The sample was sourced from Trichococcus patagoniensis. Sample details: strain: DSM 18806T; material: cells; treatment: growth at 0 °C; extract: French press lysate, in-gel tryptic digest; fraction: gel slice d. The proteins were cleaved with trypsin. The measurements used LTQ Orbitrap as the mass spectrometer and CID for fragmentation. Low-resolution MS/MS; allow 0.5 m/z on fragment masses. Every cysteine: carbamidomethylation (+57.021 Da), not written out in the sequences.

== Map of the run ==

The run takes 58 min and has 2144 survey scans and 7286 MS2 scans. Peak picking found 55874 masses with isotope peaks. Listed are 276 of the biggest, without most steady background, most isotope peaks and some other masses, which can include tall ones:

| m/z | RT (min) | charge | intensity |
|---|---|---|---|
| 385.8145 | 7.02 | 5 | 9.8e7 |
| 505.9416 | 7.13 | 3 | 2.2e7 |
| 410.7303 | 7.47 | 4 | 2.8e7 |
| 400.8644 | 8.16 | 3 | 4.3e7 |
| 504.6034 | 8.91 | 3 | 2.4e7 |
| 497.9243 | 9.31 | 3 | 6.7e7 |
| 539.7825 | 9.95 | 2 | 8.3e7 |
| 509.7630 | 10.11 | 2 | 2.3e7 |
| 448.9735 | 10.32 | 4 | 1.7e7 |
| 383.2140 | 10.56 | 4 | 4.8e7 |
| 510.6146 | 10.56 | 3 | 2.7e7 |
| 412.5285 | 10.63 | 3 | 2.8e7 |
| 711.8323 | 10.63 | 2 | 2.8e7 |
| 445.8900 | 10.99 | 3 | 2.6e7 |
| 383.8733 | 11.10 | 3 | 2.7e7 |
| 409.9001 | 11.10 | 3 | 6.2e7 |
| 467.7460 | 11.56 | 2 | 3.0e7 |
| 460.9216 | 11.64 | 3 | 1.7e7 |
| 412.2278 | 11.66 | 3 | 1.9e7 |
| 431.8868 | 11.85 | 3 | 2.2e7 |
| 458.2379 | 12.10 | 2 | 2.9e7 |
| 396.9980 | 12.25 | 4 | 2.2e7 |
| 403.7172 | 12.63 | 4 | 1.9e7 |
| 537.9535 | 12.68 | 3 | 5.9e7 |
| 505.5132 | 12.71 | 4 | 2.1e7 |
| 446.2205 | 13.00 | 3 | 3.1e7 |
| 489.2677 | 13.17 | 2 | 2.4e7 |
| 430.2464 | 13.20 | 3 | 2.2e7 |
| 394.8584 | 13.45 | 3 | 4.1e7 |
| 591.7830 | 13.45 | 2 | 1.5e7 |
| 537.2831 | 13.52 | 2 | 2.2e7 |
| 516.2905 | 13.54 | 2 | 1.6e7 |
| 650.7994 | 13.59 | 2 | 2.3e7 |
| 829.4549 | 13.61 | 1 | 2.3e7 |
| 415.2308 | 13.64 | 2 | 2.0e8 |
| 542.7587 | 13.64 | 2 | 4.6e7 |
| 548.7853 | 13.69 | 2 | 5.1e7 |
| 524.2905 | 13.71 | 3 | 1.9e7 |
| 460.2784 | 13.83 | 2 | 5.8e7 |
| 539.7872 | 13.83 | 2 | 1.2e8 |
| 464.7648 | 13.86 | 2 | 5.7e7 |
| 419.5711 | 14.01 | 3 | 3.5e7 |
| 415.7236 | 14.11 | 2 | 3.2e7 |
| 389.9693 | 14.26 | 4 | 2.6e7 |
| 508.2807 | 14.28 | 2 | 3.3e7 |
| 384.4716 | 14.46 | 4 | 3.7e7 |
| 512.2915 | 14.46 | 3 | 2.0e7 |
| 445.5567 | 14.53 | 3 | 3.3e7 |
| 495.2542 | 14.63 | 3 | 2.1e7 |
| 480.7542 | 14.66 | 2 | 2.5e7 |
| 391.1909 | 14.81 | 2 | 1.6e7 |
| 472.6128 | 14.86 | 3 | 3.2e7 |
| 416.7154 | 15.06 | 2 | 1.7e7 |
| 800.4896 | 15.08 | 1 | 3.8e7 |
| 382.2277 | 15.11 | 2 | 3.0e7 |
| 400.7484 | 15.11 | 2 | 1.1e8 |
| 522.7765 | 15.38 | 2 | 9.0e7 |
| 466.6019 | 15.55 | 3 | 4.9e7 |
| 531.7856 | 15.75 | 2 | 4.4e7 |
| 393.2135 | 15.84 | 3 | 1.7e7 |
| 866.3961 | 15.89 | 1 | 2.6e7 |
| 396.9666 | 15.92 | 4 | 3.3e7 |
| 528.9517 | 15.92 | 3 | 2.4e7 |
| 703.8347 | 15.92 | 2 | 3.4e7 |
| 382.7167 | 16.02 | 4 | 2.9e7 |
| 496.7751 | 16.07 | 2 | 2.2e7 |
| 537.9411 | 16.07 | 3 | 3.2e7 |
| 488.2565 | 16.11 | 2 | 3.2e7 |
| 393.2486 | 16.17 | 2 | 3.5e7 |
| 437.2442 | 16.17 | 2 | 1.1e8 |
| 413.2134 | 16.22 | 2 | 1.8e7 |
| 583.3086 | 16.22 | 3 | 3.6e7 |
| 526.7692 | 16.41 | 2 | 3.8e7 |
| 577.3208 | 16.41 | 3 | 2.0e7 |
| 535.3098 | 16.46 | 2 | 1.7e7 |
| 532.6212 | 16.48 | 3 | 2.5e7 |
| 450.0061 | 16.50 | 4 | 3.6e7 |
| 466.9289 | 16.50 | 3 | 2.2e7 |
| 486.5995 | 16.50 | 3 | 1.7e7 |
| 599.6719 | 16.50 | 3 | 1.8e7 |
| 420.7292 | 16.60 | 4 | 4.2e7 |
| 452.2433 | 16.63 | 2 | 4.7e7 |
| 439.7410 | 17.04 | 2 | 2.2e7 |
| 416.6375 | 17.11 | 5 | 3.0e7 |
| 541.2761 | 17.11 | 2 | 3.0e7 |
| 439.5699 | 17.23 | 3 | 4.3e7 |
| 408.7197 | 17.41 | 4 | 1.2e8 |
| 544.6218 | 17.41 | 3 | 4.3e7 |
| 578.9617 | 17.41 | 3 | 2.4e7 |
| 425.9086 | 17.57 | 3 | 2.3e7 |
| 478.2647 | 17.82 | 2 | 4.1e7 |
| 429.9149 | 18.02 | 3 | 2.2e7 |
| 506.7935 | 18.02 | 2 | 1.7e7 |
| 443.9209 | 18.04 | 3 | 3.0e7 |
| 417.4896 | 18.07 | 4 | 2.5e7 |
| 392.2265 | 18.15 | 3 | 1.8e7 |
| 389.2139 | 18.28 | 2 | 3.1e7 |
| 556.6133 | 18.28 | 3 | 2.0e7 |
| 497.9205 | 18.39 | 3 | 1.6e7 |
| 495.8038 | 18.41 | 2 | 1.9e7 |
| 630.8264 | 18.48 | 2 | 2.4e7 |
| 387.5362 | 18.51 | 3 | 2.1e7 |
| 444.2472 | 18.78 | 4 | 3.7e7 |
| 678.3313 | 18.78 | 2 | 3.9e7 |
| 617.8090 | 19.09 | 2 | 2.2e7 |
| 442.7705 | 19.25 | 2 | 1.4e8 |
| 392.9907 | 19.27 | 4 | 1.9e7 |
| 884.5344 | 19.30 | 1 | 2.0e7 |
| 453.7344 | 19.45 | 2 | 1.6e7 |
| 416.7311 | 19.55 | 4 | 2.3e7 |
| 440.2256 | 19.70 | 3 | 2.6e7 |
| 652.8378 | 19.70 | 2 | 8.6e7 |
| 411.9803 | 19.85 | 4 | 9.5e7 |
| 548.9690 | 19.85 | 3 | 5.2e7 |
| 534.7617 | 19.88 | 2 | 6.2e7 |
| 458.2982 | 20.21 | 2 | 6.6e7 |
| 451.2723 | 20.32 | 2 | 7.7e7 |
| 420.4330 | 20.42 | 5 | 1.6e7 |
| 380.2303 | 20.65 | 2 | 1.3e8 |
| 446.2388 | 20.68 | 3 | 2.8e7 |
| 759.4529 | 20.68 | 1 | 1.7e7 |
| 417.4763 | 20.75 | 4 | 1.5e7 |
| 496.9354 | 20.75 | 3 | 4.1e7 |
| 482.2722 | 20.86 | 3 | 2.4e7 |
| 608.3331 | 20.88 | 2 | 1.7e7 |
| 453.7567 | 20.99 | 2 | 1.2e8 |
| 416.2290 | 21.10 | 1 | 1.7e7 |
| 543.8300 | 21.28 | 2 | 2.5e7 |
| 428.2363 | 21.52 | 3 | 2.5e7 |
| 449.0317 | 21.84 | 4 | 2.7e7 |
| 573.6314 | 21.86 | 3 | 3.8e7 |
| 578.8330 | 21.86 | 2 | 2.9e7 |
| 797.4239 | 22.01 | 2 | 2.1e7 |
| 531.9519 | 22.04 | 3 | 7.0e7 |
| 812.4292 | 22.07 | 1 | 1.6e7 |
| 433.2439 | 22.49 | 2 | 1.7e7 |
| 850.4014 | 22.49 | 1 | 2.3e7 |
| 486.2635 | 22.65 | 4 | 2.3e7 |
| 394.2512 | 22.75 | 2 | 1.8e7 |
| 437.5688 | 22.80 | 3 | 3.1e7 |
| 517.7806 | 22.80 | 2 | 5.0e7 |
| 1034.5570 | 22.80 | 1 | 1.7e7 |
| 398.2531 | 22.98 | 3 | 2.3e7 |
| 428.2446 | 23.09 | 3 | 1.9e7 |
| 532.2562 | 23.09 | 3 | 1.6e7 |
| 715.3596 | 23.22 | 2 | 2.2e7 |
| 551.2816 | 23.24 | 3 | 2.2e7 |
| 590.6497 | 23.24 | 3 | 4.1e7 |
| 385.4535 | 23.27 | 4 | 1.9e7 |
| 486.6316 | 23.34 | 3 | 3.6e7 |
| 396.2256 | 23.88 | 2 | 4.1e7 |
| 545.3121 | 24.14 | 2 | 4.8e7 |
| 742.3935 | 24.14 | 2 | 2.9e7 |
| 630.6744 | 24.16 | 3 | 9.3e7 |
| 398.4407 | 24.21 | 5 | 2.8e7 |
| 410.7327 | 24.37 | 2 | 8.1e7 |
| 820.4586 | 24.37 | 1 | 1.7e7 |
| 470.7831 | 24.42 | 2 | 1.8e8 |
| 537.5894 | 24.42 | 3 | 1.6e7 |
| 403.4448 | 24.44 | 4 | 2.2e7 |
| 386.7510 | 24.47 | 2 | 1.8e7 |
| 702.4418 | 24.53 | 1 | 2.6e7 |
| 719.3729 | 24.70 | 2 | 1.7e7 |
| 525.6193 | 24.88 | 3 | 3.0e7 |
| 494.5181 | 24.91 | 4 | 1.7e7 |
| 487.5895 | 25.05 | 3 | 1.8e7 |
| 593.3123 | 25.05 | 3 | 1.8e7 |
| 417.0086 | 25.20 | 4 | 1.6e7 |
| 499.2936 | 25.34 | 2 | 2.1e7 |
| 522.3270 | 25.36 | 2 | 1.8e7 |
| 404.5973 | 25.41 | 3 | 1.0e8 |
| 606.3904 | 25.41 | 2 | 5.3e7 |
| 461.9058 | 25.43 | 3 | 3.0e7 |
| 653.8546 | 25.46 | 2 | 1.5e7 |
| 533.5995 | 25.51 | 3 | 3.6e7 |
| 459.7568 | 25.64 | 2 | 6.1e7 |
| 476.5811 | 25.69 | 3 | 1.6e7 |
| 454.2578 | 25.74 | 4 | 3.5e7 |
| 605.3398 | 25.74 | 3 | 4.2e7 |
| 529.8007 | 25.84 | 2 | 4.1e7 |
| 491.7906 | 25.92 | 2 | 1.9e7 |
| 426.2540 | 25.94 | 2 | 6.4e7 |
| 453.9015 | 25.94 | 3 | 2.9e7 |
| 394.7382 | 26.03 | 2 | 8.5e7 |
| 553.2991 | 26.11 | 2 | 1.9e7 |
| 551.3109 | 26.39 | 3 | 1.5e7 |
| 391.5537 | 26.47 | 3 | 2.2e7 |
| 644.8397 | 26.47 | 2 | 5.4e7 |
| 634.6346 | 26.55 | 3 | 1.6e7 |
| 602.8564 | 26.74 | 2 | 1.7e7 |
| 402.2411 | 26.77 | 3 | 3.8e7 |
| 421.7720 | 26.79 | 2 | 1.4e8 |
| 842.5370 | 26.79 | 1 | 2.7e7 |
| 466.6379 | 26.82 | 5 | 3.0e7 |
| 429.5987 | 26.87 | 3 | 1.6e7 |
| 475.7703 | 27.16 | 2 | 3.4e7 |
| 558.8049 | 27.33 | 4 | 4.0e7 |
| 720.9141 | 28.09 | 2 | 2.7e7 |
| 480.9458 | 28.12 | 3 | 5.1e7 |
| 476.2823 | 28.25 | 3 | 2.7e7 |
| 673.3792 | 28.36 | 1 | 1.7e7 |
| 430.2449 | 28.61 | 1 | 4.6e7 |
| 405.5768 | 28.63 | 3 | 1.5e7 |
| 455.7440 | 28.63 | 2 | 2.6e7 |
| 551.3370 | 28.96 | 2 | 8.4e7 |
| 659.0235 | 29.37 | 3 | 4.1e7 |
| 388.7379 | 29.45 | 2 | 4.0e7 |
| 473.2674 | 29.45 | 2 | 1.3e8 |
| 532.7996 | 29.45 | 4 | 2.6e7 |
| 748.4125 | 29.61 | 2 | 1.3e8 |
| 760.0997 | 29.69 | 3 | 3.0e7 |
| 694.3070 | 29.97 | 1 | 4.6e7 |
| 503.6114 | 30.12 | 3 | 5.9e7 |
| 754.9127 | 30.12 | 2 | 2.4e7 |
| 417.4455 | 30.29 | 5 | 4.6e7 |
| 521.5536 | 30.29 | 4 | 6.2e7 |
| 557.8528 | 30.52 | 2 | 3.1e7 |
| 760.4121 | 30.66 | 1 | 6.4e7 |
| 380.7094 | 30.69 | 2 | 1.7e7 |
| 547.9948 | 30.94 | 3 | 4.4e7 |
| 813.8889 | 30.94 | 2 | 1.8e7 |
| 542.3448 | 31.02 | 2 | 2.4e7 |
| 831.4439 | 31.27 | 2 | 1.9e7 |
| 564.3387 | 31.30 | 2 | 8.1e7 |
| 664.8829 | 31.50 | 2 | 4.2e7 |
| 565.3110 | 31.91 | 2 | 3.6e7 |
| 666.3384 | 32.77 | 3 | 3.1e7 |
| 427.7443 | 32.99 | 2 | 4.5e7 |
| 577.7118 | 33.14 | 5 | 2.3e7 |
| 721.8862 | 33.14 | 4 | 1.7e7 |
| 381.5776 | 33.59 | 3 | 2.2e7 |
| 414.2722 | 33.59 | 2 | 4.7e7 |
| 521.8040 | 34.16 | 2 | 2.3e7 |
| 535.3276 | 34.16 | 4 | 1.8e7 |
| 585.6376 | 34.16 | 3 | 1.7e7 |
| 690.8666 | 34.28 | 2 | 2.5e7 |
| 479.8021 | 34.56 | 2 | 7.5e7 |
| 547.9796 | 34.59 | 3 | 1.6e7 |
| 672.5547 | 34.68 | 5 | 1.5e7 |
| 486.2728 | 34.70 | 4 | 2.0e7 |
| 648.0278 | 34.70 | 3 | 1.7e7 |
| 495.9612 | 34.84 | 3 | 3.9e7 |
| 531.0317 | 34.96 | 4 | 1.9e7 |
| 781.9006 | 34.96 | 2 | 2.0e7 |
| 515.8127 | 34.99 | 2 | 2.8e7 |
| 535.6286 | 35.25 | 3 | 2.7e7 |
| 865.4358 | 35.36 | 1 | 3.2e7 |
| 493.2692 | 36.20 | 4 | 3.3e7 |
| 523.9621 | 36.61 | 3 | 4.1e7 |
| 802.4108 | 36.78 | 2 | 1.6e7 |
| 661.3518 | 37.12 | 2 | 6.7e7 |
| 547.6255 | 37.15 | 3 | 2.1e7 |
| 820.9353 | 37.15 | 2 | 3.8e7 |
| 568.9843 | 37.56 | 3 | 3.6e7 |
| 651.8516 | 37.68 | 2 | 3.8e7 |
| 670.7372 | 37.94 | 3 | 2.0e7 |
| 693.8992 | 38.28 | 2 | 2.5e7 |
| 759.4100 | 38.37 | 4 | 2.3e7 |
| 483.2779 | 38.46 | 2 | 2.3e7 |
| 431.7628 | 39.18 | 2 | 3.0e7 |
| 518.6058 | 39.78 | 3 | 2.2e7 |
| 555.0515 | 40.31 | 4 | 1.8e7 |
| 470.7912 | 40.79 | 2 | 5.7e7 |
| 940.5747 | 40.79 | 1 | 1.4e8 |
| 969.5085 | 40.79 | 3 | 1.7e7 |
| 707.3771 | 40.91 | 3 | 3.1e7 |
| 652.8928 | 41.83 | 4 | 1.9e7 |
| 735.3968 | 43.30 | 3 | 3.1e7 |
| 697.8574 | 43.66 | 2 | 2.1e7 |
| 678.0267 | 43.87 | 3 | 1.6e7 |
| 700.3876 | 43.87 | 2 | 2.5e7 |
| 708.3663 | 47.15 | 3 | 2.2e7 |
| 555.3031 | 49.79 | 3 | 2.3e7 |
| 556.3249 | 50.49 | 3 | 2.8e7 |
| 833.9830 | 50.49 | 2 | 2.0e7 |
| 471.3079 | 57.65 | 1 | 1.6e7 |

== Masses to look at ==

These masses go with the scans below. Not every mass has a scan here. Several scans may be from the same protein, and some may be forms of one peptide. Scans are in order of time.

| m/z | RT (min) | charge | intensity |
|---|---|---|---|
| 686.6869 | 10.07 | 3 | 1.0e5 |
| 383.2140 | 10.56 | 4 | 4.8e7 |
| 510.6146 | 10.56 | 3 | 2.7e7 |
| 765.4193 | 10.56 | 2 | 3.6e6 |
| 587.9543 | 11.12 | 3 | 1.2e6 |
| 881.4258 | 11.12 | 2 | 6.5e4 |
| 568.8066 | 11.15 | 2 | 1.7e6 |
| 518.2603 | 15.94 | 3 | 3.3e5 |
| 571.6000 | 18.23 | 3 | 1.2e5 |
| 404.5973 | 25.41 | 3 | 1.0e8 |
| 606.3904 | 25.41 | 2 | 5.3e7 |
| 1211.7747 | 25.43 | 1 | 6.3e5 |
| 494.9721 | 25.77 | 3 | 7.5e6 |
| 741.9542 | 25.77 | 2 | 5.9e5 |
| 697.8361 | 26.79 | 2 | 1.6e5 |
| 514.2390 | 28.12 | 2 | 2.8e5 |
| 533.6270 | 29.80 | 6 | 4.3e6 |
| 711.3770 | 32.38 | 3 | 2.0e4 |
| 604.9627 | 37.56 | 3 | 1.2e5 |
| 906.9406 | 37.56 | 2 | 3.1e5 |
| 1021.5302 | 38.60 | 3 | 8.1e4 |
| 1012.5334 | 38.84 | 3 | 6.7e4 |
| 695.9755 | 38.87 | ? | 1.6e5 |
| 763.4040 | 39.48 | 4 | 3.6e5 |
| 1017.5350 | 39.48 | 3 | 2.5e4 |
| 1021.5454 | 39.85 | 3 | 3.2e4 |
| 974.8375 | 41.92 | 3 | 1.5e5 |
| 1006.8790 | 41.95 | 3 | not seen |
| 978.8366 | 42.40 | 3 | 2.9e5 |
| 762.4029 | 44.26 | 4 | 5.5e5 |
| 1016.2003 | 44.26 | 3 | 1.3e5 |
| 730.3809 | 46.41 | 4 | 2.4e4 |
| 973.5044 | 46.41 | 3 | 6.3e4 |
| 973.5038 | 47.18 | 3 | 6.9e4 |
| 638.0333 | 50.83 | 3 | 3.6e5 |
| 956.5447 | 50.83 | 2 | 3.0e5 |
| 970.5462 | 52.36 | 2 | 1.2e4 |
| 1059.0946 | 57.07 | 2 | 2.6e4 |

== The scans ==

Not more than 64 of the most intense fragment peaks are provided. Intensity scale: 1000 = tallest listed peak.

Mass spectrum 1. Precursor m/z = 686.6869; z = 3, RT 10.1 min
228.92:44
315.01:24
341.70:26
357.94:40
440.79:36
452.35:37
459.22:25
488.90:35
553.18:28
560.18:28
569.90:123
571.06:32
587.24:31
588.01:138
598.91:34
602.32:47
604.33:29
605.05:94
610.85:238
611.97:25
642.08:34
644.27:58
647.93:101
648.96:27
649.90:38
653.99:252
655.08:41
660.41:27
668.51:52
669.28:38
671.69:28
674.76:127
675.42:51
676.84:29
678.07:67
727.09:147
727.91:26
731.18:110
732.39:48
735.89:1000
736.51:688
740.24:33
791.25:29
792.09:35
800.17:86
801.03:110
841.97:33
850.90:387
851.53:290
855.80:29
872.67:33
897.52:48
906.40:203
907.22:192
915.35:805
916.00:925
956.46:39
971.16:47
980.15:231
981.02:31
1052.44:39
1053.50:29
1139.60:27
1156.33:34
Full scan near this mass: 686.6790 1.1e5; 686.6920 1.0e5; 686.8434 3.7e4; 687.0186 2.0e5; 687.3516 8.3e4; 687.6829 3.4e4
Marked peaks: 735.89 = y16++ | 915.35 = y19++ | 736.51 = b15++ | 850.90 = y18++ | 653.99 = y20+++ | 610.85 = y19+++ | 980.15 = y20++ | 906.40 = y19-H2O++ | 588.01 = b5+ | 731.18 = y8+ | 800.17 = y17++ | 644.27 = y7+ | 602.32 = y13++ | 228.92 = b2+ | 357.94 = b3+ | 956.46 = b20++ | 587.24 = y6+ | 459.22 = b4+ | 315.01 = y3+
Top hit: VEETEPGIKGDTASGGSKPAK
Confidence in the match: 0.99

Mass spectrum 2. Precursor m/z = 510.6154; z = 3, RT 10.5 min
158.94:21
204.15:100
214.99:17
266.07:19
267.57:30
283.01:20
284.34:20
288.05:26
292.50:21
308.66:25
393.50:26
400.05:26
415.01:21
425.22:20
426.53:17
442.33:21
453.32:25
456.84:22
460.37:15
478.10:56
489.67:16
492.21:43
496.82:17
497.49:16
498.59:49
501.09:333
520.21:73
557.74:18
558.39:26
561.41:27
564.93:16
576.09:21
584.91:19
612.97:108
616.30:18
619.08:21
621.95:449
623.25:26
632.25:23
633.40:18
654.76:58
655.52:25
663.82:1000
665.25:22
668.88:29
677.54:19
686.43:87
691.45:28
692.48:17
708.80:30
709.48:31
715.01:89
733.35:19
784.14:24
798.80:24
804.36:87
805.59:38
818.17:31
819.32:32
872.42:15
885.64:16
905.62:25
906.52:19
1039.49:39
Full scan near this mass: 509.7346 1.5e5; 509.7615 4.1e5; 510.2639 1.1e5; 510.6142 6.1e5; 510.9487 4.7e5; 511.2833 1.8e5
Marked peaks: 663.82 = b13++ | 621.95 = y12++ | 612.97 = y12-H2O++ | 204.15 = y2+ | 715.01 = y14++ | 686.43 = y13++ | 288.05 = b3+ | 158.94 = b2+
Top hit: TGEPTRVGSKVVDGK
Confidence in the match: 0.99

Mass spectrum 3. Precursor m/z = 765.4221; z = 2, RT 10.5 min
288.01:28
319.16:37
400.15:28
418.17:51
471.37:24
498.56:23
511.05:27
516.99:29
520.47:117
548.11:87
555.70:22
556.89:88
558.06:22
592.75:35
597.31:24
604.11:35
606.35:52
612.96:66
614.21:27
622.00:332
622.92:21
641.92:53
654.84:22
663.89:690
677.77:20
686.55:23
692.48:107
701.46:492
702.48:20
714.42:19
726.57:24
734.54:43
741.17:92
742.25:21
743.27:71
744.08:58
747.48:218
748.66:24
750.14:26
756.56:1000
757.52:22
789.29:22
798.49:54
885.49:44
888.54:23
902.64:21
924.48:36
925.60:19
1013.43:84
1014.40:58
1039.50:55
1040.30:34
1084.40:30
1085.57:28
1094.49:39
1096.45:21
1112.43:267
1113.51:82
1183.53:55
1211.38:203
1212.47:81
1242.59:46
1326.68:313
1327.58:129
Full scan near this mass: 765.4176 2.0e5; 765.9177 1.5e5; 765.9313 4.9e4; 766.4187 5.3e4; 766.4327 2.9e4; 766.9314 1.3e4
Same neutral mass as scan 2, in a different charge state and at about the same time. Recurring here: scan 2's b3+, b13++ and y12++.
Marked peaks: 756.56 = prec-H2O++ | 663.89 = b13++ | 622.00 = y12++ | 1326.68 = b13+ | 1112.43 = b11+ | 1211.38 = b12+ | 1327.58 = b13+ isotope | 692.48 = b14++ | 741.17 = b7+ | 556.89 = b11++ | 1013.43 = b10+ | 1113.51 = b11+ isotope | 1212.47 = b12+ isotope | 1014.40 = b10+ isotope | 1183.53 = a12+ | 418.17 = y4+ | 1242.59 = y12+ | 1094.49 = b11-H2O+ | 319.16 = y3+ | 516.99 = y5+ | 400.15 = y4-H2O+ | 288.01 = b3+ | 614.21 = a6+ | 888.54 = y9+ | 789.29 = y8+ | 742.25 = b7+ isotope | 714.42 = y7-H2O+
Top hit: TGEPTRVGSKVVDGK
Confidence in the match: 0.99

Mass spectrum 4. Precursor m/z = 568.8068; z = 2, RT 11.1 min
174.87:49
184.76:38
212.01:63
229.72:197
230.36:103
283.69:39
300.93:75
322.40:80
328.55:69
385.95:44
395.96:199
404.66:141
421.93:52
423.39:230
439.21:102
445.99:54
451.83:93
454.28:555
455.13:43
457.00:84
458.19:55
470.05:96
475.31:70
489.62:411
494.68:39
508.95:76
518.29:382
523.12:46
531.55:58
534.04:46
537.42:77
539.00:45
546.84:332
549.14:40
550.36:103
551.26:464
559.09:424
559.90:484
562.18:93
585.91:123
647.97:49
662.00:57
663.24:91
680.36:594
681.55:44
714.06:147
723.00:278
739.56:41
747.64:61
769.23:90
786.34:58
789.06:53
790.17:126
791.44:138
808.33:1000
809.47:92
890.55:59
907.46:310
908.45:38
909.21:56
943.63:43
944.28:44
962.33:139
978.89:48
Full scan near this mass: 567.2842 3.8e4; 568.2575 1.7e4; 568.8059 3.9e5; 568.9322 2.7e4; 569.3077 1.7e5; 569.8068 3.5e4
Marked peaks: 808.33 = y6+ | 680.36 = y5+ | 454.28 = y7++ | 559.90 = prec-H2O++ | 551.26 = y4+ | 489.62 = y8++ | 518.29 = y9++ | 907.46 = y7+ | 423.39 = y3+ | 714.06 = b7+ | 404.66 = y6++ | 962.33 = b9+ | 439.21 = b5-H2O+ | 809.47 = y6+ isotope | 663.24 = y5-NH3+ | 457.00 = b5+ | 212.01 = b3-H2O+ | 174.87 = y1+ | 944.28 = b9-H2O+ | 681.55 = y5+ isotope | 908.45 = y7+ isotope
Top hit: TGAVQEKTFR
Confidence in the match: 0.99

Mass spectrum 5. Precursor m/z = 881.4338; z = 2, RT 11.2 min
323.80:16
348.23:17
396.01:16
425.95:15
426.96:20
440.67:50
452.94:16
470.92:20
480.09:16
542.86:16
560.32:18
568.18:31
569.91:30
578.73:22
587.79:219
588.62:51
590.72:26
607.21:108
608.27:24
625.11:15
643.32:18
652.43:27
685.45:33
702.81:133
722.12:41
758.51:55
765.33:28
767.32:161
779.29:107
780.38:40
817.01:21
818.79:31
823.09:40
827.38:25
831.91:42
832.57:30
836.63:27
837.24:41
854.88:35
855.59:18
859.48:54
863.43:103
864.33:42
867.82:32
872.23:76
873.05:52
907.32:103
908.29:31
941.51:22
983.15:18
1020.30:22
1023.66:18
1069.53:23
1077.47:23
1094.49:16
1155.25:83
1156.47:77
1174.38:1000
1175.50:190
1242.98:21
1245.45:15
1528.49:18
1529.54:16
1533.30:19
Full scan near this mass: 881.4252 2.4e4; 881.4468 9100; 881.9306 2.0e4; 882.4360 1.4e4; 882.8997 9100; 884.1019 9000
Compared with scan 1, the neutral mass is about 296.19 Da lighter. Moved by the same mass, divided by the ion's charge: that scan's y16++ to 587.79 (y13++ here), y17++ to 652.43 (y14++ here), y18++ to 702.81 (y15++ here), y19++ to 767.32 (y16++ here), y20++ to 831.91 (y17++ here).
Marked peaks: 1174.38 = y13+ | 587.79 = y13++ | 1175.50 = y13+ isotope | 767.32 = y16++ | 702.81 = y15++ | 607.21 = y7+ | 779.29 = y9+ | 907.32 = y10+ | 1155.25 = b11+ | 872.23 = prec-H2O++ | 831.91 = y17++ | 722.12 = y8+ | 837.24 = b8-H2O+ | 780.38 = y9+ isotope | 908.29 = y10+ isotope | 652.43 = y14++ | 827.38 = a8+ | 608.27 = y7+ isotope | 1077.47 = y12+ | 1020.30 = y11+
Top hit: VEETEPGIKGDTASGGSK
Confidence in the match: 0.99

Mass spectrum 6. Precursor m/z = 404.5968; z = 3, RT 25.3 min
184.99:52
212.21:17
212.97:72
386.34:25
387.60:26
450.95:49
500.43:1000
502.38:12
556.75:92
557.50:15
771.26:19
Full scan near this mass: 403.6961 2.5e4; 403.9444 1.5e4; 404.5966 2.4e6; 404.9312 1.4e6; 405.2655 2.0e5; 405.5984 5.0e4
Marked peaks: 500.43 = y9++ | 556.75 = y10++ | 212.97 = b2+ | 184.99 = a2+ | 450.95 = y8++ | 386.34 = y7++
Top hit: VIVEGINIVKK
Confidence in the match: 0.90

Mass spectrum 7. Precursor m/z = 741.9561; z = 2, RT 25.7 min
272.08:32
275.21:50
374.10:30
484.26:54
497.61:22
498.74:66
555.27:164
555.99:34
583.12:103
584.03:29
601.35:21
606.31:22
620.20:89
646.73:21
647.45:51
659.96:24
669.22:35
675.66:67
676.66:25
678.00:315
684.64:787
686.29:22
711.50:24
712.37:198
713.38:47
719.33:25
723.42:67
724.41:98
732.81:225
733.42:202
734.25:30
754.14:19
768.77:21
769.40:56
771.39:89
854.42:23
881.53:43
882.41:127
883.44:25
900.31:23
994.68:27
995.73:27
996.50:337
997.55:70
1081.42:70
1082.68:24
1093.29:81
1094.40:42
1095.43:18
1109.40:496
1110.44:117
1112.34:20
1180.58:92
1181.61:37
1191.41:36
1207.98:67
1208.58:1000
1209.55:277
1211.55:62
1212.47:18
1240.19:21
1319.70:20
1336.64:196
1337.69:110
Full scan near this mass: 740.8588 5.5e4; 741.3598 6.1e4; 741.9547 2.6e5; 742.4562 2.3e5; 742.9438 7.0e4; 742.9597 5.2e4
Marked peaks: 1208.58 = b11+ | 684.64 = y12++ | 1109.40 = b10+ | 996.50 = b9+ | 1209.55 = b11+ isotope | 732.81 = prec-H2O++ | 712.37 = b6+ | 1336.64 = b12+ | 555.27 = a5+ or b10++ | 882.41 = b8+ | 1110.44 = b10+ isotope | 1337.69 = b12+ isotope | 583.12 = b5+ | 1180.58 = a11+ | 771.39 = y7+ | 997.55 = b9+ isotope | 1211.55 = y11+ | 769.40 = b7+ | 484.26 = b4+ | 275.21 = y2+ | 713.38 = b6+ isotope | 272.08 = b2+ | 374.10 = y3+ | 584.03 = b5+ isotope | 854.42 = a8+ | 900.31 = y8+ | 606.31 = y11++ | 601.35 = y5+ | 1319.70 = b12-NH3+ | 1212.47 = y11+ isotope
Top hit: DRVIVEGINIVKK
Confidence in the match: 0.99

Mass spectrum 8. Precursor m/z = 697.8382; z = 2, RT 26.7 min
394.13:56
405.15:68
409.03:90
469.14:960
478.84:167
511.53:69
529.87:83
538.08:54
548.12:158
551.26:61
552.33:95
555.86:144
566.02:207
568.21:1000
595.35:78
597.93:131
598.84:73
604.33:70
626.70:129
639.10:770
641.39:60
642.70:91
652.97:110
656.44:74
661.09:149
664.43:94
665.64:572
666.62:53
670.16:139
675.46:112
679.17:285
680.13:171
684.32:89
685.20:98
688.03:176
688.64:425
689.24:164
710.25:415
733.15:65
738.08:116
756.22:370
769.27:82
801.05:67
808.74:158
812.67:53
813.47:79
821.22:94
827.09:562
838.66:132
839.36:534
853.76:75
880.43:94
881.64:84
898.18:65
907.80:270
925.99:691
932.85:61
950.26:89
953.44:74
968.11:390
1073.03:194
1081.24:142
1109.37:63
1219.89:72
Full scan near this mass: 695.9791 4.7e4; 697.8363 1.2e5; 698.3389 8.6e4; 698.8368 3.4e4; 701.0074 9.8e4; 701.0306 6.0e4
Marked peaks: 568.21 = y4+ | 469.14 = y3+ | 639.10 = y5+ | 827.09 = b8+ | 839.36 = y7+ | 688.64 = prec-H2O++ | 710.25 = y6+ | 968.11 = y8+ | 756.22 = b7+ | 555.86 = b5+ | 1081.24 = y9+ | 597.93 = y10++ | 738.08 = b7-H2O+ | 685.20 = b6+ | 821.22 = y7-H2O+ | 409.03 = b4-H2O+ | 950.26 = y8-H2O+ | 538.08 = b5-H2O+
Top hit: EALLEEAAVM[+15.9949]M[+15.9949]R
Confidence in the match: 0.99

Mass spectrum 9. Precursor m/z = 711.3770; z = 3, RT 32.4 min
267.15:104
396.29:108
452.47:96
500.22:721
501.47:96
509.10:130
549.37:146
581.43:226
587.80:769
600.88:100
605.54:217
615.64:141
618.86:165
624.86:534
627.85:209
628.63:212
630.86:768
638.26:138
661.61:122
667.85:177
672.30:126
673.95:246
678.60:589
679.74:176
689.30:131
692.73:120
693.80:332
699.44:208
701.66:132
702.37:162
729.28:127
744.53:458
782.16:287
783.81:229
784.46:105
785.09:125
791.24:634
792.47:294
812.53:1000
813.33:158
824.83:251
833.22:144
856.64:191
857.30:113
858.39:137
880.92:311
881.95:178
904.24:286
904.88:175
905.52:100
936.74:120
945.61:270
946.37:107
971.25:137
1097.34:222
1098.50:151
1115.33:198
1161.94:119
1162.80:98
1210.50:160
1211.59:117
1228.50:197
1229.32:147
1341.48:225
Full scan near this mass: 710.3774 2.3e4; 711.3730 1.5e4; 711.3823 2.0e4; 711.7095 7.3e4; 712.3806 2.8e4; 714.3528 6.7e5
Marked peaks: 812.53 = y14++ | 587.80 = y15+++ | 630.86 = y16+++ | 500.22 = y4+ | 791.24 = y6+ | 880.92 = y15++ | 904.24 = y7+ | 945.61 = y16++ | 783.81 = y13++ | 581.43 = y10++ | 1341.48 = b12+ | 1097.34 = b10-H2O+ | 1115.33 = b10+ | 1228.50 = b11+ | 702.37 = y12++ | 1098.50 = b10-H2O+ isotope | 1229.32 = b11+ isotope | 638.26 = y11++ | 858.39 = b7+ | 971.25 = b8+ | 509.10 = b4+ | 729.28 = b6+ | 396.29 = y6++
Top hit: LEEHGYEIGSIIYKPERV
Confidence in the match: 0.99

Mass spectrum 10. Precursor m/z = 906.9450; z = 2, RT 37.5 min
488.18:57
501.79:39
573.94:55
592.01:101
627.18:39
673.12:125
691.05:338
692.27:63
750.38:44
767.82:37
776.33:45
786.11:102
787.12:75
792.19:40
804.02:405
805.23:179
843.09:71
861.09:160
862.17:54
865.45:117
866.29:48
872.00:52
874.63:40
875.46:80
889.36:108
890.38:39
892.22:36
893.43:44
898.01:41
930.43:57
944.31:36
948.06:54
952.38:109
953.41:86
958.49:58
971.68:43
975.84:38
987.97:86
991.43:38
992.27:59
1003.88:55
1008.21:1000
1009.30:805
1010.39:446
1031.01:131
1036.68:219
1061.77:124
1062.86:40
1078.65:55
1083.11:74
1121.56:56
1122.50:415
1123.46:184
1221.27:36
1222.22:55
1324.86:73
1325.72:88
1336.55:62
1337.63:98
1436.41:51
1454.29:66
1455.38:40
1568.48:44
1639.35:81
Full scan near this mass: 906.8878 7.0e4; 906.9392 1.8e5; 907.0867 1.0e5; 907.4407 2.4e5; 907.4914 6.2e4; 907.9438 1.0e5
Marked peaks: 1009.30 = y9+ | 1010.39 = y9+ isotope | 1122.50 = y10+ | 804.02 = b7+ | 691.05 = b6+ | 1123.46 = y10+ isotope | 861.09 = b8+ | 673.12 = b6-H2O+ | 865.45 = y7+ | 952.38 = y8+ | 786.11 = b7-H2O+ | 592.01 = b5+ | 843.09 = b8-H2O+ | 1454.29 = b13+ | 1336.55 = y12+ | 992.27 = y9-NH3+ | 488.18 = y4+ | 930.43 = b9-H2O+ | 573.94 = b5-H2O+ | 948.06 = b9+ | 862.17 = b8+ isotope | 1436.41 = b13-H2O+ | 866.29 = y7+ isotope | 776.33 = a7+ | 750.38 = y6+ | 1455.38 = b13+ isotope | 991.43 = y9-H2O+
Top hit: TEM[+15.9949]VDVLGSDYVELAR
Confidence in the match: 0.99

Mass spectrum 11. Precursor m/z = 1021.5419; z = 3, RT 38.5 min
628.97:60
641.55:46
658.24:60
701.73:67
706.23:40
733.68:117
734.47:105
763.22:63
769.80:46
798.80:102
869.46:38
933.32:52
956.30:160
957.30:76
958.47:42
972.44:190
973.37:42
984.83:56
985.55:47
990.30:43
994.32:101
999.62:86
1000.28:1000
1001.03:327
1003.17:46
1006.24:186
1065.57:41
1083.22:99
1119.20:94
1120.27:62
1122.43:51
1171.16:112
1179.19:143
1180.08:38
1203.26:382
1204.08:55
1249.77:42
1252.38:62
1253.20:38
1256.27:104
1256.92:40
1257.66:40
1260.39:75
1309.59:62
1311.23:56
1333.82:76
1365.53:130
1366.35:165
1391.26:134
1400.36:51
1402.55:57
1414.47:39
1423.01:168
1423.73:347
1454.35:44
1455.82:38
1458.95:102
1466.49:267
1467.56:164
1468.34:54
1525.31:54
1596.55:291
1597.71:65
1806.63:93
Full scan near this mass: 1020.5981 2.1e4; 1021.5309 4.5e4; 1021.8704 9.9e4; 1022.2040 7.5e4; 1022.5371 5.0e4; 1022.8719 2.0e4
Marked peaks: 1203.26 = y23++ | 1596.55 = b16+ | 1466.49 = y13+ | 972.44 = b19++ | 1423.01 = b27++ or y27-H2O++ | 1179.19 = b23++ or b12-NH3+ | 1365.53 = b26++ or y26-H2O++ | 733.68 = y13++ | 1256.27 = y11+ | 798.80 = b16++ | 1083.22 = b11+ | 1119.20 = y10+ | 1806.63 = b18+ | 1260.39 = y24++ | 1597.71 = b16+ isotope | 763.22 = b15++ | 1252.38 = b24++ | 1120.27 = y10+ isotope | 933.32 = y8+ | 1122.43 = b22++ | 1003.17 = y9-NH3+ | 1454.35 = b14+ | 990.30 = y18++ | 706.23 = y6+ | 869.46 = y16++
Top hit: KAS[+27.9949]QTNPTGGILEEAAPIHVSNIM[+15.9949]LIDAK
Confidence in the match: 0.55
Alternatives: KASQT[+27.9949]NPTGGILEEAAPIHVSNIM[+15.9949]LIDAK (0.35)

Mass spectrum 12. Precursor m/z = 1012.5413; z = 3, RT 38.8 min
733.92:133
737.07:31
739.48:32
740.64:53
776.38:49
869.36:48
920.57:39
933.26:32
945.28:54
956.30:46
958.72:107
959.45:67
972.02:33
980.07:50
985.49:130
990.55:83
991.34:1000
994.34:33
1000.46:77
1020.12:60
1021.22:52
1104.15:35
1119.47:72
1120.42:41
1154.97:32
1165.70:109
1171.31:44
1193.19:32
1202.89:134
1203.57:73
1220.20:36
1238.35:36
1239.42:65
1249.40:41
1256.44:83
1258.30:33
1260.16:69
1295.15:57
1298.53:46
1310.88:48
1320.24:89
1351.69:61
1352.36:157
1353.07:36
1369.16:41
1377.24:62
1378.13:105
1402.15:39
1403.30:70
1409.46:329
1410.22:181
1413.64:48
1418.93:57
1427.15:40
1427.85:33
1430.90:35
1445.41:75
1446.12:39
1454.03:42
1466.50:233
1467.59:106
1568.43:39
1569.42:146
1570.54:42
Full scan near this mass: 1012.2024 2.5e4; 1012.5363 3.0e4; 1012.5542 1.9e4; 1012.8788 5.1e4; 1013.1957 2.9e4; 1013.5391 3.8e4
Marked peaks: 1409.46 = b27++ | 1466.50 = y13+ | 1202.89 = y23++ | 733.92 = y13++ | 958.72 = b19++ | 1467.59 = y13+ isotope | 990.55 = y18++ | 1256.44 = y11+ | 1119.47 = y10+ | 1260.16 = y24++ | 1295.15 = b25++ | 869.36 = y16++ | 1120.42 = y10+ isotope | 1104.15 = y21++ | 933.26 = y8+
Top hit: KASQTNPTGGILEEAAPIHVSNIM[+15.9949]LIDAK picked at isotope +1
Confidence in the match: 0.55
Alternatives: KASQ[+0.9840]TNPTGGILEEAAPIHVSNIM[+15.9949]LIDAK (0.25); KASQTN[+0.9840]PTGGILEEAAPIHVSNIM[+15.9949]LIDAK (0.05)

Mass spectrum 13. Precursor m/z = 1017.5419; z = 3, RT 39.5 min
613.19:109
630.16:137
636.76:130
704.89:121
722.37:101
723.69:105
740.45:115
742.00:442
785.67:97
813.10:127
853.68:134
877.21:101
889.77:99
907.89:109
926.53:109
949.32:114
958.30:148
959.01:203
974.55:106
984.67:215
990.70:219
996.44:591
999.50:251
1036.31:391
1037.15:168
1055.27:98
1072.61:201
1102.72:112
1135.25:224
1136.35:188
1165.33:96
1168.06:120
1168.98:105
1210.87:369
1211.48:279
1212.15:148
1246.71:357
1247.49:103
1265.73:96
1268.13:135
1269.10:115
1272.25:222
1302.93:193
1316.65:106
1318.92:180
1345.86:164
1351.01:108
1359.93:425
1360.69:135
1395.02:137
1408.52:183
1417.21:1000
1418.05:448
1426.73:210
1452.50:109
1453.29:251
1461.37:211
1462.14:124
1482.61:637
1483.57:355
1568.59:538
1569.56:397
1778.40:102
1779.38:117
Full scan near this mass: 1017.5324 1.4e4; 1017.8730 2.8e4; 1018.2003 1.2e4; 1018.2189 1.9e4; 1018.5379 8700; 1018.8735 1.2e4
Marked peaks: 1417.21 = b27++ | 1482.61 = y13+ | 1568.59 = b16+ | 742.00 = y13++ or y21+++ | 1359.93 = b26++ | 1569.56 = b16+ isotope | 1036.31 = y9+ | 1210.87 = y23++ | 1246.71 = b24++ | 1483.57 = y13+ isotope | 1135.25 = y10+ | 1272.25 = y11+ | 1302.93 = b25++ | 1136.35 = y10+ isotope | 1318.92 = y25++ | 1037.15 = y9+ isotope | 958.30 = b19++ | 630.16 = b6+ | 1268.13 = y24++ | 636.76 = y11++ | 813.10 = y15++ | 704.89 = b14-H2O++ | 949.32 = y8+ | 1452.50 = b28++ or y28-H2O++ | 613.19 = b6-NH3+ | 722.37 = y6+ | 877.21 = y16++ | 889.77 = b18++ | 1055.27 = b11+ or y19++ | 1165.33 = b23++
Top hit: KASQTNPTGGILEEAAPIHVSNIM[+31.9898]LIDAK
Confidence in the match: 0.90

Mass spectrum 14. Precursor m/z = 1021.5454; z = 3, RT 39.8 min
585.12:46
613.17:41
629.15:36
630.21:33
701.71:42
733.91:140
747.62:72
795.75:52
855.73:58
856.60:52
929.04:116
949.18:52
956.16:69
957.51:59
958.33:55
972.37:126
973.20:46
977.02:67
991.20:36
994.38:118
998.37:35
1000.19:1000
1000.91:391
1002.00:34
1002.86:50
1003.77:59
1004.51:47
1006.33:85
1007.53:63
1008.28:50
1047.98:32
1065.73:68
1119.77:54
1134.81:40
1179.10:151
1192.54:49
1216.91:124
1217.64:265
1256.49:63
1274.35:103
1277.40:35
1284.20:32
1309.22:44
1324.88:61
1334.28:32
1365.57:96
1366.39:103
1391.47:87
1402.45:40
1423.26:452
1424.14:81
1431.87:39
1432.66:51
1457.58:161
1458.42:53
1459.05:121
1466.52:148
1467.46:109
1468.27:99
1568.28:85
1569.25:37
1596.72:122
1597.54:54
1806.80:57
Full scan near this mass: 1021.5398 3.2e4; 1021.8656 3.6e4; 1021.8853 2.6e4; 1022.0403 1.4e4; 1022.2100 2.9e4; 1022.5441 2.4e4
Compared with scan 13, the neutral mass is about 12.01 Da heavier. Shifted by that mass, divided by the ion's charge: scan 13's b25++ to 1309.22, b26++ to 1365.57, b27++ to 1423.26, y24++ to 1274.35, y25++ to 1324.88.
Marked peaks: 1423.26 = b27++ | 1217.64 = y23++ | 1179.10 = b23++ | 1466.52 = y13+ | 733.91 = y13++ | 972.37 = b19++ | 1596.72 = b16+ | 1459.05 = b28++ or y28-H2O++ | 1467.46 = y13+ isotope | 1274.35 = y24++ | 1365.57 = b26++ | 1256.49 = y11+ | 1324.88 = y25++ | 1806.80 = b18+ | 1119.77 = y10+ | 1597.54 = b16+ isotope | 1309.22 = b25++
Top hit: KASQTNPT[+27.9949]GGILEEAAPIHVSNIM[+15.9949]LIDAK
Confidence in the match: 0.60

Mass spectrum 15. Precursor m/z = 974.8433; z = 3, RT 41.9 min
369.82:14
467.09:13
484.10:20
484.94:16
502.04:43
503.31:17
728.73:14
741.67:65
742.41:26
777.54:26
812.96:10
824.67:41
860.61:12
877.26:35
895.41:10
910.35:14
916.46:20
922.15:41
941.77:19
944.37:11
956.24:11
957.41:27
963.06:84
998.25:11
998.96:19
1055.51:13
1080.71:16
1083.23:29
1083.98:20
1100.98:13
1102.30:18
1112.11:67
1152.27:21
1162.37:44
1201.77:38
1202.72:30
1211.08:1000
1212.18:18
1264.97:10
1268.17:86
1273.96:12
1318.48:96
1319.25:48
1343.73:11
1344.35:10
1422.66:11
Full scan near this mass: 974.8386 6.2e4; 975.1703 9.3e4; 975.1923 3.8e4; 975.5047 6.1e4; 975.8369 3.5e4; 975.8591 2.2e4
Compared with scan 13, the neutral mass is about 128.10 Da lighter. The peaks in common include that scan's y16++, y23++, y24++ and y25++. Shifted by that mass: scan 13's b6+ to 502.04 (b5+ here).
Marked peaks: 1211.08 = y23++ | 1318.48 = y25++ | 1268.17 = y24++ | 1112.11 = y21++ | 502.04 = b5+ | 922.15 = y26+++ | 877.26 = y16++ | 777.54 = y14++
Top hit: ASQTNPTGGILEEAAPIHVSNIM[+31.9898]LIDAK
Confidence in the match: 0.80

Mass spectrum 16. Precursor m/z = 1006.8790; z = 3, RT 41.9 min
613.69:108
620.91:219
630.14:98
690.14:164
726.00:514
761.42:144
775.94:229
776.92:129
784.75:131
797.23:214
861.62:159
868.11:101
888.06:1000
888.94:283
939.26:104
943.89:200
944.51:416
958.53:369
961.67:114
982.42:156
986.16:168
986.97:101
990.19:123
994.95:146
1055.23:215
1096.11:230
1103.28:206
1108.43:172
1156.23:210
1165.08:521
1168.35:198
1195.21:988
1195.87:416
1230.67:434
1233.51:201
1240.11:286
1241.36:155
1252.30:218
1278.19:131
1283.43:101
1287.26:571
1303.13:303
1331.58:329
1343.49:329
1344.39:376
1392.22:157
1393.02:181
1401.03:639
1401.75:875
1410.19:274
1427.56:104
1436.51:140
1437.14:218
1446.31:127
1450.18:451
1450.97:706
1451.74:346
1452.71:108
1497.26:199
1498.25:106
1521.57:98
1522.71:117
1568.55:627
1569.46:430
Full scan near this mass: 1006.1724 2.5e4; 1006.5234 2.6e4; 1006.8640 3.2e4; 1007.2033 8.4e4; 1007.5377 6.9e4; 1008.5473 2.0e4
Compared with scan 13, this peptide measures about 31.99 Da lighter. The peaks in common include that scan's b6+ and b23++. Moved by the same mass, divided by the ion's charge: scan 13's b24++ to 1230.67, b25++ to 1287.26, b26++ to 1343.49, b27++ to 1401.03, y6+ to 690.14.
Marked peaks: 1195.21 = y23++ | 1450.97 = y13+ | 1401.03 = b27++ | 1287.26 = b25++ | 1165.08 = b23++ | 726.00 = y13++ | 1230.67 = b24++ | 958.53 = b19++ or b28+++ | 1343.49 = b26++ | 1303.13 = y25++ | 1410.19 = y27++ | 1096.11 = y21++ | 775.94 = b16-H2O++ | 620.91 = y11++ | 1252.30 = y24++ | 797.23 = y15++ or y23+++ | 1156.23 = b23-H2O++ | 1108.43 = b22++ | 690.14 = y6+ | 861.62 = y16++ | 1392.22 = b27-H2O++ | 982.42 = y18++ | 761.42 = y14++ | 1278.19 = b25-H2O++ | 630.14 = b6+
Top hit: KASQTNPTGGILEEAAPIHVSNIMLIDAK
Confidence in the match: 0.99

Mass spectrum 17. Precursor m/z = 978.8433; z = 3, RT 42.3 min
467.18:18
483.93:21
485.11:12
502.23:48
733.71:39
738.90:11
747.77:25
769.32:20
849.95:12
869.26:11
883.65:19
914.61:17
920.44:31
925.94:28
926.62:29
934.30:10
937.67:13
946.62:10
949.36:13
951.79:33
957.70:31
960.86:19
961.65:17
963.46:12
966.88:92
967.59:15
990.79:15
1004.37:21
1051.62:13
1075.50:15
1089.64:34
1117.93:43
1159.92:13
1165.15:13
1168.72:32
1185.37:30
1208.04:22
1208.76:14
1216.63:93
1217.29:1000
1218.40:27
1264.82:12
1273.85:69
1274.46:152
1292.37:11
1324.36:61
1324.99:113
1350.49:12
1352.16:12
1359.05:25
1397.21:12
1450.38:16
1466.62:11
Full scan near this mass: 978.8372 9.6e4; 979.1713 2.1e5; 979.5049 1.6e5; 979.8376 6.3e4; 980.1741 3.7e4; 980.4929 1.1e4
Marked peaks: 1217.29 = y23++ | 1274.46 = y24++ | 1324.99 = y25++ | 502.23 = b5+ | 1168.72 = y22++ | 1359.05 = b26++ | 1208.04 = y23-H2O++ | 769.32 = y14++
Top hit: ASQTNPT[+27.9949]GGILEEAAPIHVSNIM[+15.9949]LIDAK
Confidence in the match: 0.20
Alternatives: ASQTNPTGGILEEAAPIHVS[+27.9949]NIM[+15.9949]LIDAK (0.05)

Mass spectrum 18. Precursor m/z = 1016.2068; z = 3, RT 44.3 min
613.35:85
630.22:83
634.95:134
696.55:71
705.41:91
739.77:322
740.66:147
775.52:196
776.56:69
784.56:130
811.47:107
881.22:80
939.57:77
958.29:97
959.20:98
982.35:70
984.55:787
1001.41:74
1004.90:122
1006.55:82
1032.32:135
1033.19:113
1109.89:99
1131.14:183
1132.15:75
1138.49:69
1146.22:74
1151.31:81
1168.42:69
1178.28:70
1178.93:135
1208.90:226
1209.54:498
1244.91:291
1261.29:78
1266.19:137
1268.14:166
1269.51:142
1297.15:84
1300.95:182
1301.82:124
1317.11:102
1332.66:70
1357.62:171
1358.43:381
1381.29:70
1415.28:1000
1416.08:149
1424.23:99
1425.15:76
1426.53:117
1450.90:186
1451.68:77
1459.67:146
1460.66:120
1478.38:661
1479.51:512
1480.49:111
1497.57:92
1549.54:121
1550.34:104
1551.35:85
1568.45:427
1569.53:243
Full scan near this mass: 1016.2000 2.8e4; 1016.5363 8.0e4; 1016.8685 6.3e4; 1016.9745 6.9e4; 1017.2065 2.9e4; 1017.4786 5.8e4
Against scan 16, the neutral mass is about 27.98 Da heavier. Moved by the same mass, divided by the ion's charge: that scan's b23++ to 1178.93, b24++ to 1244.91, b25++ to 1300.95, b26++ to 1357.62, b27++ to 1415.28.
Marked peaks: 1415.28 = b27++ | 1478.38 = y13+ | 1479.51 = y13+ isotope | 1209.54 = y23++ | 1568.45 = b16+ | 739.77 = y13++ | 1244.91 = b24++ | 1569.53 = b16+ isotope | 775.52 = y14++ or b16-H2O++ | 1131.14 = y10+ | 1300.95 = b25++ | 1357.62 = b26++ | 1459.67 = y28++ | 1266.19 = y24++ | 1032.32 = y9+ | 1178.93 = b23++ | 784.56 = b16++ | 1549.54 = y14+ | 1426.53 = b14+ | 1033.19 = y9+ isotope | 1550.34 = y14+ isotope | 1109.89 = y21++ | 1424.23 = y27++ | 958.29 = b19++ | 1497.57 = b15+ | 1151.31 = b12-NH3+ or y22-H2O++ | 939.57 = y17++ | 1132.15 = y10+ isotope | 1381.29 = y12+ | 1168.42 = b12+
Top hit: KASQTNPTGGILEEAAPIHVS[+27.9949]NIMLIDAK
Confidence in the match: 0.85

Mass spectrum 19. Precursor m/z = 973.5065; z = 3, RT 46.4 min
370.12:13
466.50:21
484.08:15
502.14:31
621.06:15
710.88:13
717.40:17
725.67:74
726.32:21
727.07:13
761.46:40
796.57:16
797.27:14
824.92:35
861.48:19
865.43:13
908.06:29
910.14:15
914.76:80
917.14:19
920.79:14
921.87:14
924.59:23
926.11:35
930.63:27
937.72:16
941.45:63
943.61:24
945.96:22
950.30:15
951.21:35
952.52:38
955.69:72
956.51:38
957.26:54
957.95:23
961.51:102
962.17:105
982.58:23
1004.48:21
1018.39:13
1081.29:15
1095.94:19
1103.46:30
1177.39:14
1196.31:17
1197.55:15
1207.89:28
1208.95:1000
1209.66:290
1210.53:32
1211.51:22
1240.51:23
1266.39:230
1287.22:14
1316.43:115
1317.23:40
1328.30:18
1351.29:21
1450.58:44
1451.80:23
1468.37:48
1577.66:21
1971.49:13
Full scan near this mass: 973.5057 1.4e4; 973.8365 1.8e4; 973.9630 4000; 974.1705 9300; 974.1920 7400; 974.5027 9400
Relative to scan 16, this peptide measures about 100.12 Da lighter. Shared peaks include scan 16's y14++ and y18++. Shifted by that mass, divided by the ion's charge: scan 16's b27++ to 1351.29 (b26++ here).
Marked peaks: 1208.95 = y23++ | 1266.39 = y24++ | 1316.43 = y25++ | 914.76 = y26-H2O+++ | 1468.37 = b15+ | 761.46 = y14++ | 926.11 = y17++ | 502.14 = b5+ | 1103.46 = y10+ | 957.95 = b19++ | 1240.51 = y11+ | 982.58 = y18++ | 1004.48 = y9+ | 1351.29 = b26++
Top hit: ASQTNPT[+27.9949]GGILEEAAPIHVSNIMLIDAK
Confidence in the match: 0.85

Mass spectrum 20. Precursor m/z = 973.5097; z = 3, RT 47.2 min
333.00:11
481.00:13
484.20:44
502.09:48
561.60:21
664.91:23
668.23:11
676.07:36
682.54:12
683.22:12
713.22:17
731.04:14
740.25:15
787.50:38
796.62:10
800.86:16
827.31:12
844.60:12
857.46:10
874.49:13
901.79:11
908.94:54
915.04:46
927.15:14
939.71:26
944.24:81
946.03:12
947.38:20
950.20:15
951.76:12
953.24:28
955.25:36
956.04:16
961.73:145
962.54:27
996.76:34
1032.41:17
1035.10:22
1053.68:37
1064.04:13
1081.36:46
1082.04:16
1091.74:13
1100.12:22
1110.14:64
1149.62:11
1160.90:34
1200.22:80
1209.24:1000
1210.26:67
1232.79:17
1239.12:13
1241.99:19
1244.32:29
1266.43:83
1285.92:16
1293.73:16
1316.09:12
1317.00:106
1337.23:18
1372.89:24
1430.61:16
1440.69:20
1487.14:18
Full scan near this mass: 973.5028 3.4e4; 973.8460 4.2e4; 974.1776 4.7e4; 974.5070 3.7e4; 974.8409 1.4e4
Marked peaks: 1209.24 = y23++ | 1317.00 = y25++ | 1266.43 = y24++ | 944.24 = b19++ | 1200.22 = y23-H2O++ | 1110.14 = y21++ | 502.09 = b5+ | 484.20 = b5-H2O+ | 996.76 = y18++ | 1160.90 = y22++ | 664.91 = y18+++
Top hit: ASQTNPTGGILEEAAPIHVS[+27.9949]NIMLIDAK
Confidence in the match: 0.35

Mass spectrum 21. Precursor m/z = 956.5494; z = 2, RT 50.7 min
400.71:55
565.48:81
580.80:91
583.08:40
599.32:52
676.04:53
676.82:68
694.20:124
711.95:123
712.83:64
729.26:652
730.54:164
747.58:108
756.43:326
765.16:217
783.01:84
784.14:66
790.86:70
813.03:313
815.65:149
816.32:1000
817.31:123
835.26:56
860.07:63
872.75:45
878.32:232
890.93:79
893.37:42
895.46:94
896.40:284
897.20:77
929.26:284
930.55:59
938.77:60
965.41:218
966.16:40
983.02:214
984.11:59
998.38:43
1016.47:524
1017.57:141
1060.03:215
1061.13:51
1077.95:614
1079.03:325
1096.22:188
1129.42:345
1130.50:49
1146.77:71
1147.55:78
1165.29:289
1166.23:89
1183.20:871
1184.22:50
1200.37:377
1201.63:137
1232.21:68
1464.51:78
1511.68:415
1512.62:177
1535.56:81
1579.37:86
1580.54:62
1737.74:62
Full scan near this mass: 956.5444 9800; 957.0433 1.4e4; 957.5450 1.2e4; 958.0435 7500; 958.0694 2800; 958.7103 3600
Marked peaks: 816.32 = y8+ | 729.26 = y7+ | 1016.47 = y10+ | 1511.68 = y15+ | 1200.37 = y12+ | 1129.42 = y11+ | 756.43 = y15++ | 813.03 = y16++ | 896.40 = b9+ | 929.26 = y9+ | 878.32 = b9-H2O+ | 965.41 = b10-H2O+ | 765.16 = b8-H2O+ | 1512.62 = y15+ isotope | 1017.57 = y10+ isotope | 694.20 = b7-H2O+ | 817.31 = y8+ isotope | 783.01 = b8+ | 565.48 = y11++ | 1464.51 = b15+ | 897.20 = b9+ isotope | 599.32 = b6+ | 1130.50 = y11+ isotope | 998.38 = y10-H2O+
Top hit: SSILPTIALSISPLADSAR
Confidence in the match: 0.99

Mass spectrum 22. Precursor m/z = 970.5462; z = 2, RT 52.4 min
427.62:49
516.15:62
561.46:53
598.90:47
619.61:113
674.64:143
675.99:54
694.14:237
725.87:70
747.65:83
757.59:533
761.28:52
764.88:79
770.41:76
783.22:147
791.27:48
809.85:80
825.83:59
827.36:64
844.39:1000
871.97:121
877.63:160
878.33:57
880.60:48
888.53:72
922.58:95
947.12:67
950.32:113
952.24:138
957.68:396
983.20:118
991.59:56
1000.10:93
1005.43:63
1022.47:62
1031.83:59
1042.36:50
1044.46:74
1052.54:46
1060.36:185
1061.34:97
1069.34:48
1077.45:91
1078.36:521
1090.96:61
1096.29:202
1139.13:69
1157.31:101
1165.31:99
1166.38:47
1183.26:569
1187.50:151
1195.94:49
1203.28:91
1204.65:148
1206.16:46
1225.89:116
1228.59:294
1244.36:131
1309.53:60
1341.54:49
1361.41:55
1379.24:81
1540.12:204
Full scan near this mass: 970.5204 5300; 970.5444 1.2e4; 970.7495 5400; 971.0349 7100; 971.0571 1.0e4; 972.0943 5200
Against scan 21, the neutral mass is about 27.99 Da heavier. Shared peaks include that scan's b8+. Shifted by that mass: scan 21's y7+ to 757.59, y8+ to 844.39, y9+ to 957.68, y10+ to 1044.46, y11+ to 1157.31.
Marked peaks: 844.39 = y8+ | 1183.26 = b12+ | 757.59 = y7+ | 1078.36 = b11-H2O+ | 957.68 = y9+ | 1228.59 = y12+ | 694.14 = b7-H2O+ | 1096.29 = b11+ | 783.22 = b8+ | 983.20 = b10+ | 1157.31 = y11+ | 770.41 = y15++ | 1044.46 = y10+ | 878.33 = b9-H2O+ | 1341.54 = y13+
Top hit: SSILPTIALSISPLADS[+27.9949]AR
Confidence in the match: 0.80

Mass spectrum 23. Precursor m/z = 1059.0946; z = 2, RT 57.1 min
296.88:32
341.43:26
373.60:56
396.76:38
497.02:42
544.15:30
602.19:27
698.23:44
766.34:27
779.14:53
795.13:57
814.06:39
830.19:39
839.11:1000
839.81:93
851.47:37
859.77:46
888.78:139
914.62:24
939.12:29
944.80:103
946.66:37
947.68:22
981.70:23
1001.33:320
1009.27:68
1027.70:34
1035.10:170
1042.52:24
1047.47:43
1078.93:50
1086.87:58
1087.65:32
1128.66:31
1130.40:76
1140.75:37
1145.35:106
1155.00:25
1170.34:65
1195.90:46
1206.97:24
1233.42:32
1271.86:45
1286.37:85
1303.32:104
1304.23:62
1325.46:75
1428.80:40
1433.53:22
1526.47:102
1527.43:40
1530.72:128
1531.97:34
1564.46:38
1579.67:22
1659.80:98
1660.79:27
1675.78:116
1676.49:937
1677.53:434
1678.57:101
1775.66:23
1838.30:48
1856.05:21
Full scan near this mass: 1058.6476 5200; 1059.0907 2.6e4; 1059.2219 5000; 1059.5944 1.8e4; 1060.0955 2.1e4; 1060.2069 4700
Marked peaks: 839.11 = y15++ | 1676.49 = y15+ | 1677.53 = y15+ isotope | 1001.33 = y18++ | 888.78 = y16++ | 1145.35 = y10+ | 1303.32 = y12+ | 944.80 = y17++ | 1526.47 = b14+ | 1286.37 = y12-NH3+ | 1170.34 = b11+ | 1304.23 = y12+ isotope | 1527.43 = b14+ isotope | 814.06 = b7+ | 1775.66 = y16+ | 1579.67 = y14+
Top hit: DLLVPYLASVVEKVSLEDK
Confidence in the match: 0.99

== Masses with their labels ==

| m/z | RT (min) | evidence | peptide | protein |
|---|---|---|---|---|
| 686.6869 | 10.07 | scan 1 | VEETEPGIKGDTASGGSKPAK | efp |
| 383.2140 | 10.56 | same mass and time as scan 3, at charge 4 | TGEPTRVGSKVVDGK | rplX |
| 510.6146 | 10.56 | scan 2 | TGEPTRVGSKVVDGK | rplX |
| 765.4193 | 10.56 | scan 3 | TGEPTRVGSKVVDGK | rplX |
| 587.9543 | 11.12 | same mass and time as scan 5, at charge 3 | VEETEPGIKGDTASGGSK | efp |
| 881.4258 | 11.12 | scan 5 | VEETEPGIKGDTASGGSK | efp |
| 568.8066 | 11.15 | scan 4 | TGAVQEKTFR | efp |
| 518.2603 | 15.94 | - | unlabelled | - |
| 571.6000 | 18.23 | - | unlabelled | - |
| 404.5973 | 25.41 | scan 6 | VIVEGINIVKK | rplX |
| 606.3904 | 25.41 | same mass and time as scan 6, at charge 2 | VIVEGINIVKK | rplX |
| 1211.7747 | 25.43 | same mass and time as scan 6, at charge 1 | VIVEGINIVKK | rplX |
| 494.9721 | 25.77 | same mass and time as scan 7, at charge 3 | DRVIVEGINIVKK | rplX |
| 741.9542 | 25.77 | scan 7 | DRVIVEGINIVKK | rplX |
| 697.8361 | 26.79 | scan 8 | EALLEEAAVM[+15.9949]M[+15.9949]R | Acetoin utilization protein AcuB (A0A2T5IMC1) |
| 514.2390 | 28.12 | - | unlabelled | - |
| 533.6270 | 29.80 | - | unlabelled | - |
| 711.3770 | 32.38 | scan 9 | LEEHGYEIGSIIYKPERV | Acetoin utilization protein AcuB (A0A2T5IMC1) |
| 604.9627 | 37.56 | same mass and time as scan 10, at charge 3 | TEM[+15.9949]VDVLGSDYVELAR | Oligopeptide transport system permease protein (A0A2T5IKW4) |
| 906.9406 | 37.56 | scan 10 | TEM[+15.9949]VDVLGSDYVELAR | Oligopeptide transport system permease protein (A0A2T5IKW4) |
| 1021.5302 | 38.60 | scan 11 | KAS[+27.9949]QTNPTGGILEEAAPIHVSNIM[+15.9949]LIDAK (site uncertain) | rplX |
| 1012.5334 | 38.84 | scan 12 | KASQTNPTGGILEEAAPIHVSNIM[+15.9949]LIDAK picked at isotope +1 (modification uncertain) | rplX |
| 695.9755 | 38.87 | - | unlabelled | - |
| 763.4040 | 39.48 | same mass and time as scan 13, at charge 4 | KASQTNPTGGILEEAAPIHVSNIM[+31.9898]LIDAK | rplX |
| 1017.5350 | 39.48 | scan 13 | KASQTNPTGGILEEAAPIHVSNIM[+31.9898]LIDAK | rplX |
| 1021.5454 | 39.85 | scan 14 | KASQTNPT[+27.9949]GGILEEAAPIHVSNIM[+15.9949]LIDAK (uncertain) | rplX, if the peptide is right |
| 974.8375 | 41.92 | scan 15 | ASQTNPTGGILEEAAPIHVSNIM[+31.9898]LIDAK (uncertain) | rplX, if the peptide is right |
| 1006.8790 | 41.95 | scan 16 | KASQTNPTGGILEEAAPIHVSNIMLIDAK | rplX |
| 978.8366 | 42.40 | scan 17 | ASQTNPT[+27.9949]GGILEEAAPIHVSNIM[+15.9949]LIDAK (only a guess) | rplX, if the peptide is right |
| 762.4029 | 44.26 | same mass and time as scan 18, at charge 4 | KASQTNPTGGILEEAAPIHVS[+27.9949]NIMLIDAK | rplX |
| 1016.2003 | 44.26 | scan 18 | KASQTNPTGGILEEAAPIHVS[+27.9949]NIMLIDAK | rplX |
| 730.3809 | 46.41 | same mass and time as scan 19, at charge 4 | ASQTNPT[+27.9949]GGILEEAAPIHVSNIMLIDAK | rplX |
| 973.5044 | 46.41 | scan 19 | ASQTNPT[+27.9949]GGILEEAAPIHVSNIMLIDAK | rplX |
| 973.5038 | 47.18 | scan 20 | ASQTNPTGGILEEAAPIHVS[+27.9949]NIMLIDAK (only a guess) | rplX, if the peptide is right |
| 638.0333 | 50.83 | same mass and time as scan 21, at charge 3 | SSILPTIALSISPLADSAR | Oligopeptide transport system permease protein (A0A2T5IKW4) |
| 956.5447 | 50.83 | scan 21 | SSILPTIALSISPLADSAR | Oligopeptide transport system permease protein (A0A2T5IKW4) |
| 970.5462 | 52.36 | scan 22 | SSILPTIALSISPLADS[+27.9949]AR (uncertain) | Oligopeptide transport system permease protein (A0A2T5IKW4), if the peptide is right |
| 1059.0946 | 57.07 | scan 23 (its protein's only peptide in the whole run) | DLLVPYLASVVEKVSLEDK | rimM (rests on one peptide) |

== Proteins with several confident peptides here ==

- Scans 1, 4 and 5: 3 peptides of Elongation factor P (efp, A0A2T5IKH2). These scans cover residues 46-55 and 133-153 of its 185 residues.
- Scans 2, 3, 6, 7, 11, 12, 13, 16, 18 and 19: 5 peptides of Large ribosomal subunit protein uL24 (rplX, A0A2T5IP82). These scans cover residues 31-43 and 46-89 of its 102 residues. Scans 14, 15, 17 and 20 may belong here too.
- Scans 8 and 9: 2 peptides of Acetoin utilization protein AcuB (C8U37_106104, A0A2T5IMC1). These scans cover residues 91-102 and 200-217 of its 217 residues.
- Scans 10 and 21: 2 peptides of Oligopeptide transport system permease protein (C8U37_10835, A0A2T5IKW4). These scans cover residues 175-193 and 197-212 of its 314 residues. Scan 22 may belong here too.